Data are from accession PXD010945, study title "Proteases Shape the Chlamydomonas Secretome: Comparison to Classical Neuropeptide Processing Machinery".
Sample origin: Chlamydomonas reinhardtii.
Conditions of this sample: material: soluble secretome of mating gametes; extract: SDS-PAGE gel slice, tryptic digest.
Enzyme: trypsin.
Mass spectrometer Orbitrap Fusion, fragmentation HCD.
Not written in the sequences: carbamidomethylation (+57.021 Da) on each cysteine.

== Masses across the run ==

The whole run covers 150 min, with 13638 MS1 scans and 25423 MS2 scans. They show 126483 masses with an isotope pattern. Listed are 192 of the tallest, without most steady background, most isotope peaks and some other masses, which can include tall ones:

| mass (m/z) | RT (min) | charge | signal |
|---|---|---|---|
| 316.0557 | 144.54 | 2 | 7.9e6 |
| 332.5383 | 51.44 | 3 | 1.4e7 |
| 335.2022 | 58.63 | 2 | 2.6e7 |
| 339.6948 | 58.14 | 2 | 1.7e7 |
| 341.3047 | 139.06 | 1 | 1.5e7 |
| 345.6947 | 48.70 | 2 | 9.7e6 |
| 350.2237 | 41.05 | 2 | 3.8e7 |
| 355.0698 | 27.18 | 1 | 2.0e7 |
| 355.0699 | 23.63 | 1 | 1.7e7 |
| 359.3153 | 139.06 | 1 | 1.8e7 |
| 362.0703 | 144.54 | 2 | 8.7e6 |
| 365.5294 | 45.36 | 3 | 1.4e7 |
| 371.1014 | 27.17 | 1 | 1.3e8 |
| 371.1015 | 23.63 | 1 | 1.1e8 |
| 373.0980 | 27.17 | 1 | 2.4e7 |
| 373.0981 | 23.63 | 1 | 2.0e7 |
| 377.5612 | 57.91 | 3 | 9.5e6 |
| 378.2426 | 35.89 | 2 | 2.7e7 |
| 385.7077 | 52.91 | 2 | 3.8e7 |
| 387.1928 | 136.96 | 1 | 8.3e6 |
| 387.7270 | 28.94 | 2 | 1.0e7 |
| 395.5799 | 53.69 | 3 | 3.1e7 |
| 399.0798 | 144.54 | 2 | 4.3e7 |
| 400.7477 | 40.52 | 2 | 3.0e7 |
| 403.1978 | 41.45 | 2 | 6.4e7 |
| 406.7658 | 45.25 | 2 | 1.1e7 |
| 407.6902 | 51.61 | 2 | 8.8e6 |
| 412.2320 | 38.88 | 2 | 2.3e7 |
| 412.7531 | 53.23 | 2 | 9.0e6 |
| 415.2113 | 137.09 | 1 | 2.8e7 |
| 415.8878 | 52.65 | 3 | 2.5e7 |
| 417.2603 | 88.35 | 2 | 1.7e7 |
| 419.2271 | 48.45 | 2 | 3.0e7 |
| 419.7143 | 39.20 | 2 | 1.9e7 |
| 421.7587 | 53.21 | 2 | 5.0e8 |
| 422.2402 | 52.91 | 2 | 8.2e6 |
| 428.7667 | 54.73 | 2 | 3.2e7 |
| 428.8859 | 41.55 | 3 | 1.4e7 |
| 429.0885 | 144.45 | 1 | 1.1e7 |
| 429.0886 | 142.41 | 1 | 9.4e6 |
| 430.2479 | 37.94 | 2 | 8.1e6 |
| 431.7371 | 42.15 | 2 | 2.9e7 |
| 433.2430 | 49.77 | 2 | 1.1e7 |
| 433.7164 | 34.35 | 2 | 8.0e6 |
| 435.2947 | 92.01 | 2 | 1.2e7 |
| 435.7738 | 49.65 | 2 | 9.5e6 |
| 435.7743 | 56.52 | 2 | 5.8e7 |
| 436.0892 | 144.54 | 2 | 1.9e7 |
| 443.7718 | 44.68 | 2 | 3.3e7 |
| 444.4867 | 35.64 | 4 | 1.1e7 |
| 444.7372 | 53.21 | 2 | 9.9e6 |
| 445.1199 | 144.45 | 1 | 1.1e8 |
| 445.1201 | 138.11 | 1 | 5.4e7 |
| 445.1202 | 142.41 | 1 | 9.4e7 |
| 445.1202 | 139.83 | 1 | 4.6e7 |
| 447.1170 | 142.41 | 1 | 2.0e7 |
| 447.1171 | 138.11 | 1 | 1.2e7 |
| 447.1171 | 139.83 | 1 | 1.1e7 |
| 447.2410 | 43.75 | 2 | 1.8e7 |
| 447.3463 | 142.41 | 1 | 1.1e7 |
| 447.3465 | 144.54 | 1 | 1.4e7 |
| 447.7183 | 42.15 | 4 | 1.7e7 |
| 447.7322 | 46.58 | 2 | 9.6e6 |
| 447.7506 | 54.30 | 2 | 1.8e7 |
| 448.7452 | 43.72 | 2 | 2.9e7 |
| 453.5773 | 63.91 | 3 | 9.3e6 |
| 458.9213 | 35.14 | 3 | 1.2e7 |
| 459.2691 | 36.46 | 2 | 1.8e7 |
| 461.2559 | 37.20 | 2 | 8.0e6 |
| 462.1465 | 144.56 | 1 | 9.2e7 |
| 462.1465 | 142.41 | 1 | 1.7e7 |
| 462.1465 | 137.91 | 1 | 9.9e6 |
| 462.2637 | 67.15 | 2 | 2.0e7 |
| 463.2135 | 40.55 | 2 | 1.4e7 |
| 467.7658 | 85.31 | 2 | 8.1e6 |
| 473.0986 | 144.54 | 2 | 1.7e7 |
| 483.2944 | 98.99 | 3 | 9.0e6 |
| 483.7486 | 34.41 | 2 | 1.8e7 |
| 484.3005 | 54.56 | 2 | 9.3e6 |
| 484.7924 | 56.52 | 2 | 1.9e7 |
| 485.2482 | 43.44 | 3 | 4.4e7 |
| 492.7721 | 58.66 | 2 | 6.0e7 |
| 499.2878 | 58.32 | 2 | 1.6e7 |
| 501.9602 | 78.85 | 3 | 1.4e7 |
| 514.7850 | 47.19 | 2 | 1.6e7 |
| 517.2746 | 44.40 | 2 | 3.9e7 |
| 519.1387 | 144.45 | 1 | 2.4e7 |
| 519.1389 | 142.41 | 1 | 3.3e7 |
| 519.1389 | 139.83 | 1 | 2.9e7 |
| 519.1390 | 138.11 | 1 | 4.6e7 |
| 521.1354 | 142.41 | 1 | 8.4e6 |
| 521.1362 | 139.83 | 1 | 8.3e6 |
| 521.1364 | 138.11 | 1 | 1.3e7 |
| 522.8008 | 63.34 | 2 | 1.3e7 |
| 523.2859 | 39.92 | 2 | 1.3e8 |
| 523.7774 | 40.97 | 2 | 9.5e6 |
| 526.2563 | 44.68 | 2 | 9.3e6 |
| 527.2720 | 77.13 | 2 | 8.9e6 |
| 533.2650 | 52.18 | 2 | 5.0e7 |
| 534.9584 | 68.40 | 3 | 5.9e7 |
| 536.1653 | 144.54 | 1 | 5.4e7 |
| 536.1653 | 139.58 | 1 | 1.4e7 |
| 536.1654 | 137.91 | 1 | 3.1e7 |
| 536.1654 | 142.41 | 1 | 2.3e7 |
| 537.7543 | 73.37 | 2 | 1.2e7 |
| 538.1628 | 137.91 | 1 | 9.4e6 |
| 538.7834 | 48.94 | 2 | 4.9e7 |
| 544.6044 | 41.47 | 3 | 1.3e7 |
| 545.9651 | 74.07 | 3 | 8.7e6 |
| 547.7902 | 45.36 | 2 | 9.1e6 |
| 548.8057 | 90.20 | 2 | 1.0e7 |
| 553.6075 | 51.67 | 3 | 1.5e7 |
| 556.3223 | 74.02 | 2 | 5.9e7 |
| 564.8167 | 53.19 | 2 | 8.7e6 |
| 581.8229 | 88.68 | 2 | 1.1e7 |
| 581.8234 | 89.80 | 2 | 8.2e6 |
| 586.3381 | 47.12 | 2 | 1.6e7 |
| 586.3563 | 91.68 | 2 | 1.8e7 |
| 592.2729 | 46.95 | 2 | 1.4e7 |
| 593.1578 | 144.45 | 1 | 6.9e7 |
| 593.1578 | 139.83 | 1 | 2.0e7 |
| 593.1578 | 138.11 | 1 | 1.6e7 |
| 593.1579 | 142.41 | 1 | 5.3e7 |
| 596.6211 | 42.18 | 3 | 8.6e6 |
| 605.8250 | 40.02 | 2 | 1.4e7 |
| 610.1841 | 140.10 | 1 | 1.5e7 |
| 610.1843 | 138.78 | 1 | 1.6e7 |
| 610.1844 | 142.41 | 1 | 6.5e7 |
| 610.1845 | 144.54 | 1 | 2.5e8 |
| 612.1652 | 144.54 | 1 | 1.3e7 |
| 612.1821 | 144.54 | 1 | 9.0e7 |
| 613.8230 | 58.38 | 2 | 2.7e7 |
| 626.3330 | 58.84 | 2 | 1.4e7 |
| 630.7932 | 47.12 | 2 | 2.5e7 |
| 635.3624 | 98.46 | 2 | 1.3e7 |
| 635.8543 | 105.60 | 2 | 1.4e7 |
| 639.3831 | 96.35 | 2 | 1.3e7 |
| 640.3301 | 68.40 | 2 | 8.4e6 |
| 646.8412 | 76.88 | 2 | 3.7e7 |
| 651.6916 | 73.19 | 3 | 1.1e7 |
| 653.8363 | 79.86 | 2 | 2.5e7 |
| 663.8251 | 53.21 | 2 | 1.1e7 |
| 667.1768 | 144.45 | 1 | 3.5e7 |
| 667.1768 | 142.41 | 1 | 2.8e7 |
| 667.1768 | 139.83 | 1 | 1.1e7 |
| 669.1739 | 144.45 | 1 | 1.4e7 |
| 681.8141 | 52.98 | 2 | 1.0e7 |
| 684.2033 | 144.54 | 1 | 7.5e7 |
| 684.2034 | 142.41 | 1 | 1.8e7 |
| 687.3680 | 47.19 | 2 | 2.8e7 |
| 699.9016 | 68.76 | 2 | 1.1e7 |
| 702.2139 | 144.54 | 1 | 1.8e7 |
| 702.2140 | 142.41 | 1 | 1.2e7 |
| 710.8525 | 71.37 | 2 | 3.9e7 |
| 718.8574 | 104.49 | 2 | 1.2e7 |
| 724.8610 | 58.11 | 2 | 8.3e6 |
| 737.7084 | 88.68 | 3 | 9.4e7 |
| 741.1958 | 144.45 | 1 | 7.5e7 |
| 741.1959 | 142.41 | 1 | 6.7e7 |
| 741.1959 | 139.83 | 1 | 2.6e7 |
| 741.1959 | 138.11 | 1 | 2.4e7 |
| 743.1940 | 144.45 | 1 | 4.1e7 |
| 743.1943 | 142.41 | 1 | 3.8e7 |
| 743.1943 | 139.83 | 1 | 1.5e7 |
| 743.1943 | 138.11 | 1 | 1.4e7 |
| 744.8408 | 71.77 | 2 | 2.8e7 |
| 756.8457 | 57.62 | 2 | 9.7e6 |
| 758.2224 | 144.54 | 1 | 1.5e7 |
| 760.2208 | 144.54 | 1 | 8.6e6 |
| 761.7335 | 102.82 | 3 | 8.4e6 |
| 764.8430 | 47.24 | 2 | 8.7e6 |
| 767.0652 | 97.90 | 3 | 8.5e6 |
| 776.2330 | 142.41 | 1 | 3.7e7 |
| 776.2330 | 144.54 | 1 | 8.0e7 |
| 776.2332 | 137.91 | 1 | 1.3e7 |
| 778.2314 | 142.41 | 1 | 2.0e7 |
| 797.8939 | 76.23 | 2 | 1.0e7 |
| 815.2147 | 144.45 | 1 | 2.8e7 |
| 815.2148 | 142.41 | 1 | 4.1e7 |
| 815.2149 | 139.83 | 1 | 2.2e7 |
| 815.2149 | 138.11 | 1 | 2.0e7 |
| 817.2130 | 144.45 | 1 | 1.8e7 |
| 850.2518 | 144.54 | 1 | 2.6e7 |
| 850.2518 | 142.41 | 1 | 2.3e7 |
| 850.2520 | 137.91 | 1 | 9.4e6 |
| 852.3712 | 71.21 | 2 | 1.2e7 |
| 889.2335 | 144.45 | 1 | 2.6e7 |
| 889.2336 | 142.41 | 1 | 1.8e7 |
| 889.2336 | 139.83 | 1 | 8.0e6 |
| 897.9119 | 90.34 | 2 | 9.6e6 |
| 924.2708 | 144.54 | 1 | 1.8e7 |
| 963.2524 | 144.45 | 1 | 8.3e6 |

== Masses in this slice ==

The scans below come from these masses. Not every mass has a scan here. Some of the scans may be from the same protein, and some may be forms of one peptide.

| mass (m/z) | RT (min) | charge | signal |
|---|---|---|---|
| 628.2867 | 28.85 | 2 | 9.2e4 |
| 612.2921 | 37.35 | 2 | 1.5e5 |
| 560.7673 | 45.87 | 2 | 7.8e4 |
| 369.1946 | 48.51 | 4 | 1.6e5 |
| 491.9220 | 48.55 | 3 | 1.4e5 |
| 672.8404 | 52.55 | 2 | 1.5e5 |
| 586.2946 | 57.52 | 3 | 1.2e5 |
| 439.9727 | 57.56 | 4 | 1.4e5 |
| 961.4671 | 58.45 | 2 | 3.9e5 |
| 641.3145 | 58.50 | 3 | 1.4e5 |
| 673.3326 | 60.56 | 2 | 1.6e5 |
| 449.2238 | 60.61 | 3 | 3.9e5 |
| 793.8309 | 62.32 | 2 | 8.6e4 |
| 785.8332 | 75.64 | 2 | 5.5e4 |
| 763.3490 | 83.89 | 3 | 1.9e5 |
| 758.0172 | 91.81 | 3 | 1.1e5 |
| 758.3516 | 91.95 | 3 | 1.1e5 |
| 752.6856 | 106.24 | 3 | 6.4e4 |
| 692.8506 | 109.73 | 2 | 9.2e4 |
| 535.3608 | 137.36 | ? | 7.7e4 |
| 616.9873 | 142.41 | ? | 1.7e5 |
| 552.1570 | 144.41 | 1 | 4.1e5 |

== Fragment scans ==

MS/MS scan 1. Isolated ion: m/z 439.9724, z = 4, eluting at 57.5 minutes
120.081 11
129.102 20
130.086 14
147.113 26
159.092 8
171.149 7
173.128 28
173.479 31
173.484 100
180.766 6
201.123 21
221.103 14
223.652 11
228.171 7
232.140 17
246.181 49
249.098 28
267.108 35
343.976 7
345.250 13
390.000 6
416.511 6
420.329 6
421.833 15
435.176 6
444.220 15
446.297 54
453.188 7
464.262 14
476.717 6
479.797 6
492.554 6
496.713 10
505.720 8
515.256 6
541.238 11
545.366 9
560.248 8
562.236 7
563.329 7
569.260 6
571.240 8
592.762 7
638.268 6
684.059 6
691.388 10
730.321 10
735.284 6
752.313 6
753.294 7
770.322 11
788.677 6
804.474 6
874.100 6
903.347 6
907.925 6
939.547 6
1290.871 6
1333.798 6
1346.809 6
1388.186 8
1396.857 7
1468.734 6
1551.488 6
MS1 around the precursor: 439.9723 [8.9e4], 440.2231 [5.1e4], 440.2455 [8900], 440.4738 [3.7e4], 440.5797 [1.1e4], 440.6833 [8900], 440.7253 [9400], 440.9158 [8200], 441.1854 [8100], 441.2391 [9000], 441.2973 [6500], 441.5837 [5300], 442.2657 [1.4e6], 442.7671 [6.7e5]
Marked peaks: 129.102 (y_1-H2O+), 130.086 (y_1-NH3+), 147.113 (y_1+), 159.092 (immonium W), 173.128 (y_3++), 201.123 (int(VT)), 223.652 (y_4++), 228.171 (y_2-H2O+), 246.181 (y_2+), 249.098 (b_2-H2O+), 267.108 (b_2+), 345.250 (y_3+), 435.176 (b_3-H2O+), 446.297 (y_4+), 453.188 (b_3+), 496.713 (b_8-H2O++), 505.720 (b_8++), 545.366 (y_5+), 562.236 (b_9-H2O++), 571.240 (b_9++), 638.268 (b_5+), 735.284 (b_6-H2O+), 753.294 (b_6+)
Best match: EHWANDKEMAVTVVK
Probability correct: 99%
Alternatives: nothing close

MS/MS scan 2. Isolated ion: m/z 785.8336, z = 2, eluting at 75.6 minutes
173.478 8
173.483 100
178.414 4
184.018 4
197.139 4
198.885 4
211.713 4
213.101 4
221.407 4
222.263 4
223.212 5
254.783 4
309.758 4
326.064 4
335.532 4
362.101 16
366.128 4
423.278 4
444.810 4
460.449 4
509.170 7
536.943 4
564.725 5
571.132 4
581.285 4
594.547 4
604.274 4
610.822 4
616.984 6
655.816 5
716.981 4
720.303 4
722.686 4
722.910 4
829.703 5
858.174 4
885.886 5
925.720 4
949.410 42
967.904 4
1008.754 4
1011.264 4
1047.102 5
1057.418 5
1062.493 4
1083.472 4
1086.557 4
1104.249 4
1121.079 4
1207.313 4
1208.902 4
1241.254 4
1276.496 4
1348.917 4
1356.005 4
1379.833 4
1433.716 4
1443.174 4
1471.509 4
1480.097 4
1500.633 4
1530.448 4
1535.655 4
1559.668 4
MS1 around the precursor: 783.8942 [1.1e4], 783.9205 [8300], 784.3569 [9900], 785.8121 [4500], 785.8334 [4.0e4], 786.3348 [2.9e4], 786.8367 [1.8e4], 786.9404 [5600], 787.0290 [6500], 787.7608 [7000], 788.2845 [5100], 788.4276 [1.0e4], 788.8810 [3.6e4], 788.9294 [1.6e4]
Marked peaks: 362.101 (b_3+), 509.170 (b_4+), 949.410 (y_9+), 1062.493 (y_10+)
Best match: DDMFLPTGTDESDK
Probability correct: 60%
Alternatives: another sequence or form - 40%

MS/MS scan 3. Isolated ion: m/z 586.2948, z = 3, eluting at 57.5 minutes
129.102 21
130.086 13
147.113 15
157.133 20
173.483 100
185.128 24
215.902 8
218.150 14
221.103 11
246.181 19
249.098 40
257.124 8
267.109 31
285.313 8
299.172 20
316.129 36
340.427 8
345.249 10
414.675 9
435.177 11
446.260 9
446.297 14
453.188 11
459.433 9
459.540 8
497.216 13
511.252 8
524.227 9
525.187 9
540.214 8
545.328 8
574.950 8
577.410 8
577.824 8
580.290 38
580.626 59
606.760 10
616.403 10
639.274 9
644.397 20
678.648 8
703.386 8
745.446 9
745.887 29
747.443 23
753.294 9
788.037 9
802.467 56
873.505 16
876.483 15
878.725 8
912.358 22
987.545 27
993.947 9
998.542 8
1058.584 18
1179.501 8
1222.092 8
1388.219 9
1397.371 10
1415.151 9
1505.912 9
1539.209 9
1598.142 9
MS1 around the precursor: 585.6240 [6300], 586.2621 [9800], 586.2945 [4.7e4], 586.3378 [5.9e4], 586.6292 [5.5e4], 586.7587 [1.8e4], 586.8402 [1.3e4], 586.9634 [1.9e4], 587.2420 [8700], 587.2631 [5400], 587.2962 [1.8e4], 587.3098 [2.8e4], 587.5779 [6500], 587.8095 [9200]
The same neutral mass as scan 1, at another charge and at about the same time. Shared peaks include scan 1's b_2+, b_3+, b_6+, y_1+, y_2+, y_3+ and y_4+.
Marked peaks: 129.102 (y_1-H2O+), 130.086 (y_1-NH3+), 147.113 (y_1+), 246.181 (y_2+), 249.098 (b_2-H2O+), 267.109 (b_2+), 345.249 (y_3+), 435.177 (b_3-H2O+), 446.297 (y_4+), 453.188 (b_3+), 524.227 (b_4+), 580.290 (precursor-H2O+++), 580.626 (precursor-H2O+++ isotope), 606.760 (b_10++), 616.403 (y_6+), 745.887 (y_13++), 747.443 (y_7+), 753.294 (b_6+), 876.483 (y_8+), 987.545 (y_9-NH3+)
Best match: EHWANDKEMAVTVVK
Probability correct: 99%
Alternatives: nothing close
Probable second peptide in the scan: IANAGTVVVEAK/2 at m/z 586.34, with 185.128 (b_2+), 218.150 (y_2+), 299.172 (b_3+), 446.260 (y_4+), 545.328 (y_5+), 644.397 (y_6+), 745.446 (y_7+), 802.467 (y_8+), 873.505 (y_9+), 1058.584 (y_11+)

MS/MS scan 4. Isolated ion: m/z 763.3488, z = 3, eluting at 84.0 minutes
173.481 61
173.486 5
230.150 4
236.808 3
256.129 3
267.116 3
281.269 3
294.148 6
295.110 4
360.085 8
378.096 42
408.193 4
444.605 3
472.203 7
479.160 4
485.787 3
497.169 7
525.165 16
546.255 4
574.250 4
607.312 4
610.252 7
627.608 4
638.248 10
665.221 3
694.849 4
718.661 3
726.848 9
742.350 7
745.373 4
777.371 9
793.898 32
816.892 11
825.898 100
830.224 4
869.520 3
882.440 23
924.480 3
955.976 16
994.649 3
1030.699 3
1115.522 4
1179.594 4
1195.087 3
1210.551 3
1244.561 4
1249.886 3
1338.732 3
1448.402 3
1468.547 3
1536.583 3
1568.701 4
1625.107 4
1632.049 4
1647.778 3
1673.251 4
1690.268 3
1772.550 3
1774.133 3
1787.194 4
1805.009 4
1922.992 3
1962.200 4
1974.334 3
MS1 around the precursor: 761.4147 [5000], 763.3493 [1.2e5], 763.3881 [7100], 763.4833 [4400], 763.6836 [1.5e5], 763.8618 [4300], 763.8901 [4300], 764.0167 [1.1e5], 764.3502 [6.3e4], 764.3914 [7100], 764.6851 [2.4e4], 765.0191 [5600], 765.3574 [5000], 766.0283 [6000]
Marked peaks: 230.150 (y_2-CH4SO+), 256.129 (int(PTG)), 267.116 (int(M[+15.9949]F-CO)), 294.148 (y_2+), 295.110 (int(M[+15.9949]F)), 360.085 (b_3-H2O+), 378.096 (b_3+), 408.193 (int(M[+15.9949]FL)), 472.203 (int(PTGTD)), 497.169 (a_4+), 525.165 (b_4+), 574.250 (b_5-CH4SO+), 607.312 (y_5+), 610.252 (a_5+), 638.248 (b_5+), 694.849 (y_13-CH4SO++), 726.848 (y_13++), 745.373 (y_14-CH4SO++), 777.371 (y_14++), 793.898 (y_15-CH4SO++), 816.892 (y_15-H2O++), 825.898 (y_15++), 882.440 (y_16++), 955.976 (y_17++), 1179.594 (y_10+)
Best match: DDM[+15.9949]FLPTGTDESDKLAEIM[+15.9949]K
Probability correct: 90%
Alternatives: nothing close

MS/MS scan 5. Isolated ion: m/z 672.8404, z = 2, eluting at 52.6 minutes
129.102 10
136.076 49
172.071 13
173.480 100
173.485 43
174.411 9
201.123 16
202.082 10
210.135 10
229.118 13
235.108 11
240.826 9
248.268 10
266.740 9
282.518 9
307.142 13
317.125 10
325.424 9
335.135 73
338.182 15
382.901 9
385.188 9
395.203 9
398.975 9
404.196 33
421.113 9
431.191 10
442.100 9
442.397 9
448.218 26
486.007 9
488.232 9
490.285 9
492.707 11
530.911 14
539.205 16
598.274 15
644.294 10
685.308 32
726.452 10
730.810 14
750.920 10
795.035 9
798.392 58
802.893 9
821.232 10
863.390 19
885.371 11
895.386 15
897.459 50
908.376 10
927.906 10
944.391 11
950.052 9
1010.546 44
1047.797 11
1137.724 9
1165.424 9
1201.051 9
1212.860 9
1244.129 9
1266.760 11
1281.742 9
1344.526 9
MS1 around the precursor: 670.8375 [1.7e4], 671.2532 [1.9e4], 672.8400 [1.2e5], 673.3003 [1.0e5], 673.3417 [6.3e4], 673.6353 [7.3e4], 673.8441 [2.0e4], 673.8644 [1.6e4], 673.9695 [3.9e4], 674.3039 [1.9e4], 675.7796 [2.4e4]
Marked peaks: 129.102 (y_1-H2O+), 136.076 (immonium Y), 172.071 (b_2+), 307.142 (y_2+), 317.125 (b_3-H2O+), 335.135 (b_3+), 395.203 (int(ISGH)), 404.196 (y_3+), 431.191 (b_4-NH3+), 448.218 (b_4+), 598.274 (y_5+), 685.308 (y_6+), 798.392 (y_7+), 897.459 (y_8+), 1010.546 (y_9+)
Best match: NGYLVISGHPCK
Probability correct: 99%
Alternatives: nothing close

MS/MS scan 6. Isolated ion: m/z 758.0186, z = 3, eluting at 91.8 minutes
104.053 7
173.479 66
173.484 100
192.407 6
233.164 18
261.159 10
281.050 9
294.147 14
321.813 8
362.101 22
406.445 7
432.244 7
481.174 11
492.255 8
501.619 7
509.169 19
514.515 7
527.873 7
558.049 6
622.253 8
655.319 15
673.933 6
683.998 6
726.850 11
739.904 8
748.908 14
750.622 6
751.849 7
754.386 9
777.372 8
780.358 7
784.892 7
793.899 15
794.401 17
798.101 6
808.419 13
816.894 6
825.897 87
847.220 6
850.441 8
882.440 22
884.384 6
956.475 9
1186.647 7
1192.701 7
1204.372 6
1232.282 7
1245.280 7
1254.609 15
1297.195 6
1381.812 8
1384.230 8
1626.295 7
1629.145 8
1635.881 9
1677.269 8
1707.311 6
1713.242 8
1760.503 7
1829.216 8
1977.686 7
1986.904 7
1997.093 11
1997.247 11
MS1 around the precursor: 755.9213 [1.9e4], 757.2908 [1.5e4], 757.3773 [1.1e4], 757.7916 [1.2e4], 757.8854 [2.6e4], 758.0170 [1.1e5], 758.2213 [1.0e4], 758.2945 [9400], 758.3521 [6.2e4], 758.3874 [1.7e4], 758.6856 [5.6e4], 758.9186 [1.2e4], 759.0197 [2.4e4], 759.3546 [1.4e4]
Relative to scan 4, the neutral mass is about 15.99 Da lighter. Recurring here: that scan's y_2+, y_13++, y_14++, y_15++ and y_16++. Shifted by that mass: that scan's b_3+ to 362.101, b_4+ to 509.169, b_5+ to 622.253.
Marked peaks: 104.053 (immonium M), 294.147 (y_2+), 362.101 (b_3+), 481.174 (a_4+), 509.169 (b_4+), 622.253 (b_5+), 726.850 (y_13++), 777.372 (y_14++), 793.899 (y_15-CH4SO++), 794.401 (y_15-CH4SO++ isotope), 816.894 (y_15-H2O++), 825.897 (y_15++), 850.441 (y_16-CH4SO++), 882.440 (y_16++)
Best match: DDMFLPTGTDESDKLAEIM[+15.9949]K
Probability correct: 90%
Alternatives: nothing close

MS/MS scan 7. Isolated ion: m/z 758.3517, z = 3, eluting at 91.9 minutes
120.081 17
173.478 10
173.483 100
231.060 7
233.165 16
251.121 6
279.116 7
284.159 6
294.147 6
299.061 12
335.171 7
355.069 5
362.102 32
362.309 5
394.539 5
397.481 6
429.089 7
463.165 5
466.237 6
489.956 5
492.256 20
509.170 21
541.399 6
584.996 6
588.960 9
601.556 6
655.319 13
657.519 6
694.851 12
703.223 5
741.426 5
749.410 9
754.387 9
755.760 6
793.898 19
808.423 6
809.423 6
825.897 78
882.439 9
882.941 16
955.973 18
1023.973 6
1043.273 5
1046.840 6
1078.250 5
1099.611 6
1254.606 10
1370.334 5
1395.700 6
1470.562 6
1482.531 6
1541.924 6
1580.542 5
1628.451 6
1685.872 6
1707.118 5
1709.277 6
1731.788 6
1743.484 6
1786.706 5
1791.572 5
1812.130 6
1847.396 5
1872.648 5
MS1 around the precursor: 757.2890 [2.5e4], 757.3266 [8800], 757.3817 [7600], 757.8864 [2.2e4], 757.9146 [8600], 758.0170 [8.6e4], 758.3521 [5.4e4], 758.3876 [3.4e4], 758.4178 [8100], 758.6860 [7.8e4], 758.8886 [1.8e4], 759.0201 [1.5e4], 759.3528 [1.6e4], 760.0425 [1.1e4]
Marked peaks: 120.081 (immonium F), 231.060 (b_2+), 294.147 (y_2+), 362.102 (b_3+), 509.170 (b_4+), 793.898 (y_15-CH4SO++), 825.897 (y_15++), 882.439 (y_16++), 882.941 (y_16++ isotope), 955.973 (y_17++)
Best match: DDMFLPTGTDESDKLAEIM[+15.9949]K selected as M+1
Probability correct: 90%
Alternatives: nothing close

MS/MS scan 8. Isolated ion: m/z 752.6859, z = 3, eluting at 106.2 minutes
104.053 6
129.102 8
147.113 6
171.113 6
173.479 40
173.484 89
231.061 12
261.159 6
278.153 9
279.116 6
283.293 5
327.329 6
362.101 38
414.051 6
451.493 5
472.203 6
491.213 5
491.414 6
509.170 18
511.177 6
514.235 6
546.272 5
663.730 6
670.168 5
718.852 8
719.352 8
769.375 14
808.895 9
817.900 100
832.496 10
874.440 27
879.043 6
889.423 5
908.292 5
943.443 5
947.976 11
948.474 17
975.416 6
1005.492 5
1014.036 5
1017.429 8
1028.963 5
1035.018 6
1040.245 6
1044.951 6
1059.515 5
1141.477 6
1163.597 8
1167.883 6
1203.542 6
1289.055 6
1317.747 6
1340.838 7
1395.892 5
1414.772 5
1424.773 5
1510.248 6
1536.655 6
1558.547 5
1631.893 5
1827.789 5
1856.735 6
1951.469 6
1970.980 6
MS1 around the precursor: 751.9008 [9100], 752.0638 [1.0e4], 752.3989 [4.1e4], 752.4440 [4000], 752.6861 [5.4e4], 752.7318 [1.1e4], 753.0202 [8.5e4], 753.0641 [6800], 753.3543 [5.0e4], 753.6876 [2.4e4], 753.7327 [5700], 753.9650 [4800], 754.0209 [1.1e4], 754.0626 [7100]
Relative to scan 6, the neutral mass is about 16.00 Da lighter. Recurring here: scan 6's b_3+ and b_4+. Moved by the same mass, divided by the ion's charge: that scan's y_2+ to 278.153, y_13++ to 718.852, y_14++ to 769.375, y_15++ to 817.900, y_16++ to 874.440.
Marked peaks: 104.053 (immonium M), 129.102 (y_1-H2O+), 147.113 (y_1+), 231.061 (b_2+), 278.153 (y_2+), 362.101 (b_3+), 472.203 (int(PTGTD)), 509.170 (b_4+), 718.852 (y_13++), 719.352 (y_13++ isotope), 769.375 (y_14++), 808.895 (y_15-H2O++), 817.900 (y_15++), 832.496 (y_7+), 874.440 (y_16++), 947.976 (y_17++), 948.474 (y_17++ isotope), 1163.597 (y_10+)
Best match: DDMFLPTGTDESDKLAEIMK
Probability correct: 99%
Alternatives: nothing close

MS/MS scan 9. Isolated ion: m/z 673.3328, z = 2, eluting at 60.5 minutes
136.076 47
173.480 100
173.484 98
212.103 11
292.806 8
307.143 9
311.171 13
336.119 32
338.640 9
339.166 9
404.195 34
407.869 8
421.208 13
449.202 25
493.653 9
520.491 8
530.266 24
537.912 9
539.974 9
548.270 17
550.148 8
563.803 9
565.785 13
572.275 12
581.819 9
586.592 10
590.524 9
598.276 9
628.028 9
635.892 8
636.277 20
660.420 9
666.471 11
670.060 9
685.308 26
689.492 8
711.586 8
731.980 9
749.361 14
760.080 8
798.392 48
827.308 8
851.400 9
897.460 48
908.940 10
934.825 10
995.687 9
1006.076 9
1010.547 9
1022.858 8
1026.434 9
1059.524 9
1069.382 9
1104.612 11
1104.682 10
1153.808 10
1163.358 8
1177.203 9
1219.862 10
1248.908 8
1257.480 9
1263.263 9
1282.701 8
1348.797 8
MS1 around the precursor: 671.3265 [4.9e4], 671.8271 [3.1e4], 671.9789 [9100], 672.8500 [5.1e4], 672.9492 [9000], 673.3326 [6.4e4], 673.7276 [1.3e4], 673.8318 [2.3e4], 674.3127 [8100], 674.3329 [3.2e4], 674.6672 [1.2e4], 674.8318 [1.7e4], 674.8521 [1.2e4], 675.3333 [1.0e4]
Relative to scan 5, the neutral mass is about 0.98 Da heavier. Recurring here: scan 5's y_2+, y_3+, y_5+, y_6+, y_7+, y_8+ and y_9+. Moved by the same mass: scan 5's b_3+ to 336.119, b_4+ to 449.202.
Marked peaks: 136.076 (immonium Y), 307.143 (y_2+), 336.119 (b_3+), 404.195 (y_3+), 421.208 (a_4+), 449.202 (b_4+), 530.266 (b_5-H2O+), 548.270 (b_5+), 598.276 (y_5+), 685.308 (y_6+), 798.392 (y_7+), 897.460 (y_8+), 1010.547 (y_9+)
Best match: N[+0.9840]GYLVISGHPCK
Probability correct: 98%
Alternatives: nothing close

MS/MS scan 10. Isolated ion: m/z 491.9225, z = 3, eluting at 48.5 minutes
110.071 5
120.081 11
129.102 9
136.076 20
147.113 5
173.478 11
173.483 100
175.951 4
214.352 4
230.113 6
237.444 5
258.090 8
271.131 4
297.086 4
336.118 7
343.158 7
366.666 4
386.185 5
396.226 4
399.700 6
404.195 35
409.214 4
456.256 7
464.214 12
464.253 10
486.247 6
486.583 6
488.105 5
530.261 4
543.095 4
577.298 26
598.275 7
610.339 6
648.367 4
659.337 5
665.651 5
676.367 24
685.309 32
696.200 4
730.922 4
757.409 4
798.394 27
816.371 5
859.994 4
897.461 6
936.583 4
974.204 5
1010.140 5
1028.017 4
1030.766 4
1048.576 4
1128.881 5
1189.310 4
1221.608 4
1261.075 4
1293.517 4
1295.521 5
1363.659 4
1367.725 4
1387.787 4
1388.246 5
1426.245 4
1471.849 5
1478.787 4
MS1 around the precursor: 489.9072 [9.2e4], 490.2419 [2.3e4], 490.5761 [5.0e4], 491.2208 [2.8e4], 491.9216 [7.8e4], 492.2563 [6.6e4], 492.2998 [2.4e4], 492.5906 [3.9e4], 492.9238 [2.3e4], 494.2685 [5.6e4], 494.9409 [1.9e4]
Relative to scan 9, this peptide measures about 128.09 Da heavier. Shared peaks include scan 9's y_3+, y_5+, y_6+, y_7+ and y_8+. Moved by the same mass: that scan's b_3+ to 464.214 (b_4+ here), b_4+ to 577.298 (b_5+ here), b_5+ to 676.367 (b_6+ here).
Marked peaks: 110.071 (immonium H), 129.102 (y_1-H2O+), 136.076 (immonium Y), 147.113 (y_1+), 258.090 (int(PC)), 271.131 (y_4++), 336.118 (int(N[+0.9840]GY)), 343.158 (y_6++), 386.185 (y_3-H2O+), 399.700 (y_7++), 404.195 (y_3+), 464.214 (b_4+), 486.247 (precursor-NH3+++), 486.583 (precursor-NH3+++ isotope), 577.298 (b_5+), 598.275 (y_5+), 648.367 (a_6+), 659.337 (b_6-NH3+), 676.367 (b_6+), 685.309 (y_6+), 798.394 (y_7+), 897.461 (y_8+)
Best match: KN[+0.9840]GYLVISGHPCK
Probability correct: 98%
Alternatives: nothing close

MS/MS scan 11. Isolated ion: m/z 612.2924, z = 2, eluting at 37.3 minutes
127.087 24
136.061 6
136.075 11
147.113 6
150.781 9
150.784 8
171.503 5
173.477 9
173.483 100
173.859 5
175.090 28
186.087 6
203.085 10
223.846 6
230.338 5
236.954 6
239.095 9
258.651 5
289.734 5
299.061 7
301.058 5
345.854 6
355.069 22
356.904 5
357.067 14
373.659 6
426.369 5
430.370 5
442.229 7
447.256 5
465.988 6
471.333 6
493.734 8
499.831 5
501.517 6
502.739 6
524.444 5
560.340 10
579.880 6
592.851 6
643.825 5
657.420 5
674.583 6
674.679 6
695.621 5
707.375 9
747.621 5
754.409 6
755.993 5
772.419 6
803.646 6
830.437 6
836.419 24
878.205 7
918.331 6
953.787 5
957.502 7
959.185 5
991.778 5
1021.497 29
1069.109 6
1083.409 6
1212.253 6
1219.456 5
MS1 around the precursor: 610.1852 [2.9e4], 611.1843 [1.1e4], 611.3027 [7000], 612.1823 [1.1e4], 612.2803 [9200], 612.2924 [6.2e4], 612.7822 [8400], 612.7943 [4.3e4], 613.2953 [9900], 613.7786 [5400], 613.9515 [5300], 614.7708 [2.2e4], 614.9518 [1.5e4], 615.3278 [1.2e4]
Marked peaks: 147.113 (y_1+), 175.090 (a_2+), 203.085 (b_2+), 447.256 (y_4+), 502.739 (y_9-NH3++), 560.340 (y_5+), 707.375 (y_6+), 772.419 (y_7-CH4SO+), 836.419 (y_7+), 957.502 (y_9-CH4SO+), 1021.497 (y_9+)
Best match: AMGQEM[+15.9949]INSVK
Probability correct: 99%
Alternatives: nothing close

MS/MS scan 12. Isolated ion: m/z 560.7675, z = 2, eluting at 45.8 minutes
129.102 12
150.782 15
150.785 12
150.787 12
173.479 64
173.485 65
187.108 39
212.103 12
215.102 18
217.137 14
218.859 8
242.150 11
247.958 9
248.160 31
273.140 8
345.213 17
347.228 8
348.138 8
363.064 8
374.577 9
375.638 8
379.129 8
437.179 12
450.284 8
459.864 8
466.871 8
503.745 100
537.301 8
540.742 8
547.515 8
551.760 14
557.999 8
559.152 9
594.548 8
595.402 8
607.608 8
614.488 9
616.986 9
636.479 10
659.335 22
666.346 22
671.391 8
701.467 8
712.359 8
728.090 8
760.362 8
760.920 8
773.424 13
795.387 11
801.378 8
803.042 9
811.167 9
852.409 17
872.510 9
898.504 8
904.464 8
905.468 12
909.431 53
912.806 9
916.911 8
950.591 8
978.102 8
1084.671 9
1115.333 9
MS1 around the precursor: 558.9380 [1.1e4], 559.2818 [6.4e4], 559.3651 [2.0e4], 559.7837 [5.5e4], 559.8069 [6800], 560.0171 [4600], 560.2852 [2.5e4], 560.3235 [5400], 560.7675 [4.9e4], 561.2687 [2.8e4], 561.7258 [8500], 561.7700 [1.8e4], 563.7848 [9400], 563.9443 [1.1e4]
Marked peaks: 129.102 (y_1-H2O+), 212.103 (b_3+), 248.160 (y_2+), 347.228 (y_3+), 437.179 (b_6-H2O+), 503.745 (y_10++), 551.760 (precursor-H2O++), 666.346 (y_6+), 795.387 (y_7+), 852.409 (y_8+), 909.431 (y_9+)
Best match: GGPGGEGFDVTK
Probability correct: 99%
Alternatives: nothing close

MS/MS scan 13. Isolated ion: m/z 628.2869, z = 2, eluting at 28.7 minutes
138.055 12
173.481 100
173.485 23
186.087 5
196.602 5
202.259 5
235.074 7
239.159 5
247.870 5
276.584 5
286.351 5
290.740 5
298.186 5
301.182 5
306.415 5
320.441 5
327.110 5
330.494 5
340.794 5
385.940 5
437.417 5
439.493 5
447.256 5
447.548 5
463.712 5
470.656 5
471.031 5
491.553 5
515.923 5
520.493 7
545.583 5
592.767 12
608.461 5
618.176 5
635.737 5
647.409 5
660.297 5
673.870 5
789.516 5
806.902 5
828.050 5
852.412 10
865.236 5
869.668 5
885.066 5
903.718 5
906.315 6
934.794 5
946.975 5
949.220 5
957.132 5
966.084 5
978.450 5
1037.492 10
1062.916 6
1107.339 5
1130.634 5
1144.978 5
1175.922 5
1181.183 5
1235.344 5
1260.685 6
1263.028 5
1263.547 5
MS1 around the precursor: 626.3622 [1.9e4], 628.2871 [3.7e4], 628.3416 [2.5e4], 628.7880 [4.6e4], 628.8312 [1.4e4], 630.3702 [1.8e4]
Marked peaks: 447.256 (y_4+), 592.767 (y_10++), 852.412 (y_7+), 1037.492 (y_9+)
Best match: AM[+15.9949]GQEM[+31.9898]INSVK
Probability correct: 40%
Alternatives: another sequence or form - 60%

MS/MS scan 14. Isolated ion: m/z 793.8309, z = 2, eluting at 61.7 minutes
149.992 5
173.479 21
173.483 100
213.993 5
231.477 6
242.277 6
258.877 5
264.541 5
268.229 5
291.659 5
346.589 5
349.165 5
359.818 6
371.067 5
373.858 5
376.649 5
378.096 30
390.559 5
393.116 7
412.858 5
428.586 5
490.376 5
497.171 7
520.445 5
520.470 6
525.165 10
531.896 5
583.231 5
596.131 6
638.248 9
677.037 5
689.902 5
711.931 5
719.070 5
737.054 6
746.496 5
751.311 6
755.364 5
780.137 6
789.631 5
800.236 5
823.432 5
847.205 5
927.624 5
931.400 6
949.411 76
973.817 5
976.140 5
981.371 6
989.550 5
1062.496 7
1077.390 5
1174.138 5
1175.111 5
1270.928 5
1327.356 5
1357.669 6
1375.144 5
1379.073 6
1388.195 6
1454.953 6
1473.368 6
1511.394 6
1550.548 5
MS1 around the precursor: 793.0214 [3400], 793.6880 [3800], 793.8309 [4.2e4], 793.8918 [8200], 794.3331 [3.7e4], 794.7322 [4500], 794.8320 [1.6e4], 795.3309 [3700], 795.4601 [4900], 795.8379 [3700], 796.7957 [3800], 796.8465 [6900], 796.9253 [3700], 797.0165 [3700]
Compared with scan 4, this peptide measures about 701.38 Da lighter. Shared peaks include that scan's b_3+, b_4+ and b_5+.
Marked peaks: 378.096 (b_3+), 497.171 (a_4+), 525.165 (b_4+), 638.248 (b_5+), 751.311 (y_7+), 931.400 (y_9-H2O+), 949.411 (y_9+), 1062.496 (y_10+)
Best match: DDM[+15.9949]FLPTGTDESDK
Probability correct: 90%
Alternatives: nothing close

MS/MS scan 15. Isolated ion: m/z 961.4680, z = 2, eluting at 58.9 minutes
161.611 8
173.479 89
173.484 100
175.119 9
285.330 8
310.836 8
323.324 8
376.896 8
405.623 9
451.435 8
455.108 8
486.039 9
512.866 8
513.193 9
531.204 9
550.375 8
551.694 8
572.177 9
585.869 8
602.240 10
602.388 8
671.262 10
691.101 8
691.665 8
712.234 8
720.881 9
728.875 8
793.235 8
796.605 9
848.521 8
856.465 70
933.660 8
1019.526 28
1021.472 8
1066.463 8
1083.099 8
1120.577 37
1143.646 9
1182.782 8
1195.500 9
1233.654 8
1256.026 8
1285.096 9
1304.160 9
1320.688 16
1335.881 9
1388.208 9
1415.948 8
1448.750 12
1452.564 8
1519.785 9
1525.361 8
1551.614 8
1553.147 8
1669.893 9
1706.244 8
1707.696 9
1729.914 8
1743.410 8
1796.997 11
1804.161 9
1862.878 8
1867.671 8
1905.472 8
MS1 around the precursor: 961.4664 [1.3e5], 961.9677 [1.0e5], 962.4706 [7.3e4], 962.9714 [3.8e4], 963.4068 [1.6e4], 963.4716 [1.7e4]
Marked peaks: 175.119 (y_1+), 513.193 (b_6-H2O+), 531.204 (b_6+), 602.240 (b_7+), 671.262 (b_8-H2O+), 856.465 (y_8+), 1019.526 (y_9+), 1066.463 (b_11+), 1120.577 (y_10+), 1233.654 (y_11+), 1320.688 (y_12+), 1448.750 (y_14+), 1519.785 (y_15+)
Best match: ESADAGASLTYPQQAGTVR
Probability correct: 99%
Alternatives: nothing close

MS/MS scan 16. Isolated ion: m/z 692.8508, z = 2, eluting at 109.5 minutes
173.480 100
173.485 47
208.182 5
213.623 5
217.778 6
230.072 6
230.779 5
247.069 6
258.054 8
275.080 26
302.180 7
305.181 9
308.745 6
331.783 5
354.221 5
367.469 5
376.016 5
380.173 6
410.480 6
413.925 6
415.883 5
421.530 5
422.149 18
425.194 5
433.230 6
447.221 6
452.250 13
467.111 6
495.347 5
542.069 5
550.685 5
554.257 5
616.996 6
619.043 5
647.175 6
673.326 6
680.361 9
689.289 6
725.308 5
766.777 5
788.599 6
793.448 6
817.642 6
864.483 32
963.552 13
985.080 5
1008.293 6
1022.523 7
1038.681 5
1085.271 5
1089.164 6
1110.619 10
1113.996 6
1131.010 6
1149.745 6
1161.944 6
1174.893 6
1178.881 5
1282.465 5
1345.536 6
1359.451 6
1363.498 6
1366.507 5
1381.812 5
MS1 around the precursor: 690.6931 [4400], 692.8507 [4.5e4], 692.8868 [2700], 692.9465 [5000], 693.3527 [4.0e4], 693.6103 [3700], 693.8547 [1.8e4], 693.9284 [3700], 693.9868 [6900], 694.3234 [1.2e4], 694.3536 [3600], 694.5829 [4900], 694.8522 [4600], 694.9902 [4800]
Marked peaks: 258.054 (b_2-NH3+), 275.080 (b_2+), 305.181 (y_3+), 422.149 (b_3+), 452.250 (y_4+), 680.361 (y_6+), 793.448 (y_7+), 864.483 (y_8+), 963.552 (y_9+), 1110.619 (y_10+)
Best match: CNFVAIDIFTGK
Probability correct: 99%
Alternatives: nothing close

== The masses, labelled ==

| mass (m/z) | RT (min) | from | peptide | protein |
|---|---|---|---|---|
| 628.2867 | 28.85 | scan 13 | AM[+15.9949]GQEM[+31.9898]INSVK (only a guess) | Eukaryotic translation initiation factor 5A (A8I297), if the peptide is right |
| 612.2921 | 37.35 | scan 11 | AMGQEM[+15.9949]INSVK | Eukaryotic translation initiation factor 5A (A8I297) |
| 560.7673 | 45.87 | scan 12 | GGPGGEGFDVTK | DRG1p |
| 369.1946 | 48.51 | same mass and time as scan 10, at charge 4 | KN[+0.9840]GYLVISGHPCK | Eukaryotic translation initiation factor 5A (A8I297) |
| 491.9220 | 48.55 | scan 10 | KN[+0.9840]GYLVISGHPCK | Eukaryotic translation initiation factor 5A (A8I297) |
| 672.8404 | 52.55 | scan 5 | NGYLVISGHPCK | Eukaryotic translation initiation factor 5A (A8I297) |
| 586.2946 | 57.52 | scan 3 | EHWANDKEMAVTVVK | Eukaryotic translation initiation factor 5A (A8I297) |
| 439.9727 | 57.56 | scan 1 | EHWANDKEMAVTVVK | Eukaryotic translation initiation factor 5A (A8I297) |
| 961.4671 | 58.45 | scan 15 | ESADAGASLTYPQQAGTVR | Eukaryotic translation initiation factor 5A (A8I297) |
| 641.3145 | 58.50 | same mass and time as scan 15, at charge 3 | ESADAGASLTYPQQAGTVR | Eukaryotic translation initiation factor 5A (A8I297) |
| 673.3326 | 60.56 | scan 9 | N[+0.9840]GYLVISGHPCK | Eukaryotic translation initiation factor 5A (A8I297) |
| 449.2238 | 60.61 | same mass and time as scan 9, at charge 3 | N[+0.9840]GYLVISGHPCK | Eukaryotic translation initiation factor 5A (A8I297) |
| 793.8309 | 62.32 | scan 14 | DDM[+15.9949]FLPTGTDESDK | Eukaryotic translation initiation factor 5A (A8I297) |
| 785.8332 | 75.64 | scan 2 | DDMFLPTGTDESDK (uncertain) | Eukaryotic translation initiation factor 5A (A8I297), if the peptide is right |
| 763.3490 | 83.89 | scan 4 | DDM[+15.9949]FLPTGTDESDKLAEIM[+15.9949]K | Eukaryotic translation initiation factor 5A (A8I297) |
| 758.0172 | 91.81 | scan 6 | DDMFLPTGTDESDKLAEIM[+15.9949]K | Eukaryotic translation initiation factor 5A (A8I297) |
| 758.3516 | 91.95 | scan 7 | DDMFLPTGTDESDKLAEIM[+15.9949]K selected as M+1 | Eukaryotic translation initiation factor 5A (A8I297) |
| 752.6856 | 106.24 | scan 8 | DDMFLPTGTDESDKLAEIMK | Eukaryotic translation initiation factor 5A (A8I297) |
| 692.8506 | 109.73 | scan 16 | CNFVAIDIFTGK | Eukaryotic translation initiation factor 5A (A8I297) |
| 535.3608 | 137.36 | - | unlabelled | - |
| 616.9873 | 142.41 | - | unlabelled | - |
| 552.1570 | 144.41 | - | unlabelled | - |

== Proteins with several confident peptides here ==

- Scans 1, 3, 4, 5, 6, 7, 8, 9, 10, 11, 14, 15 and 16: 8 peptides of Eukaryotic translation initiation factor 5A (CHLRE_02g097400v5, A8I297). These scans cover residues 10-41, 58-69 and 113-158 of its 165 residues. Scans 2 and 13 may belong here too.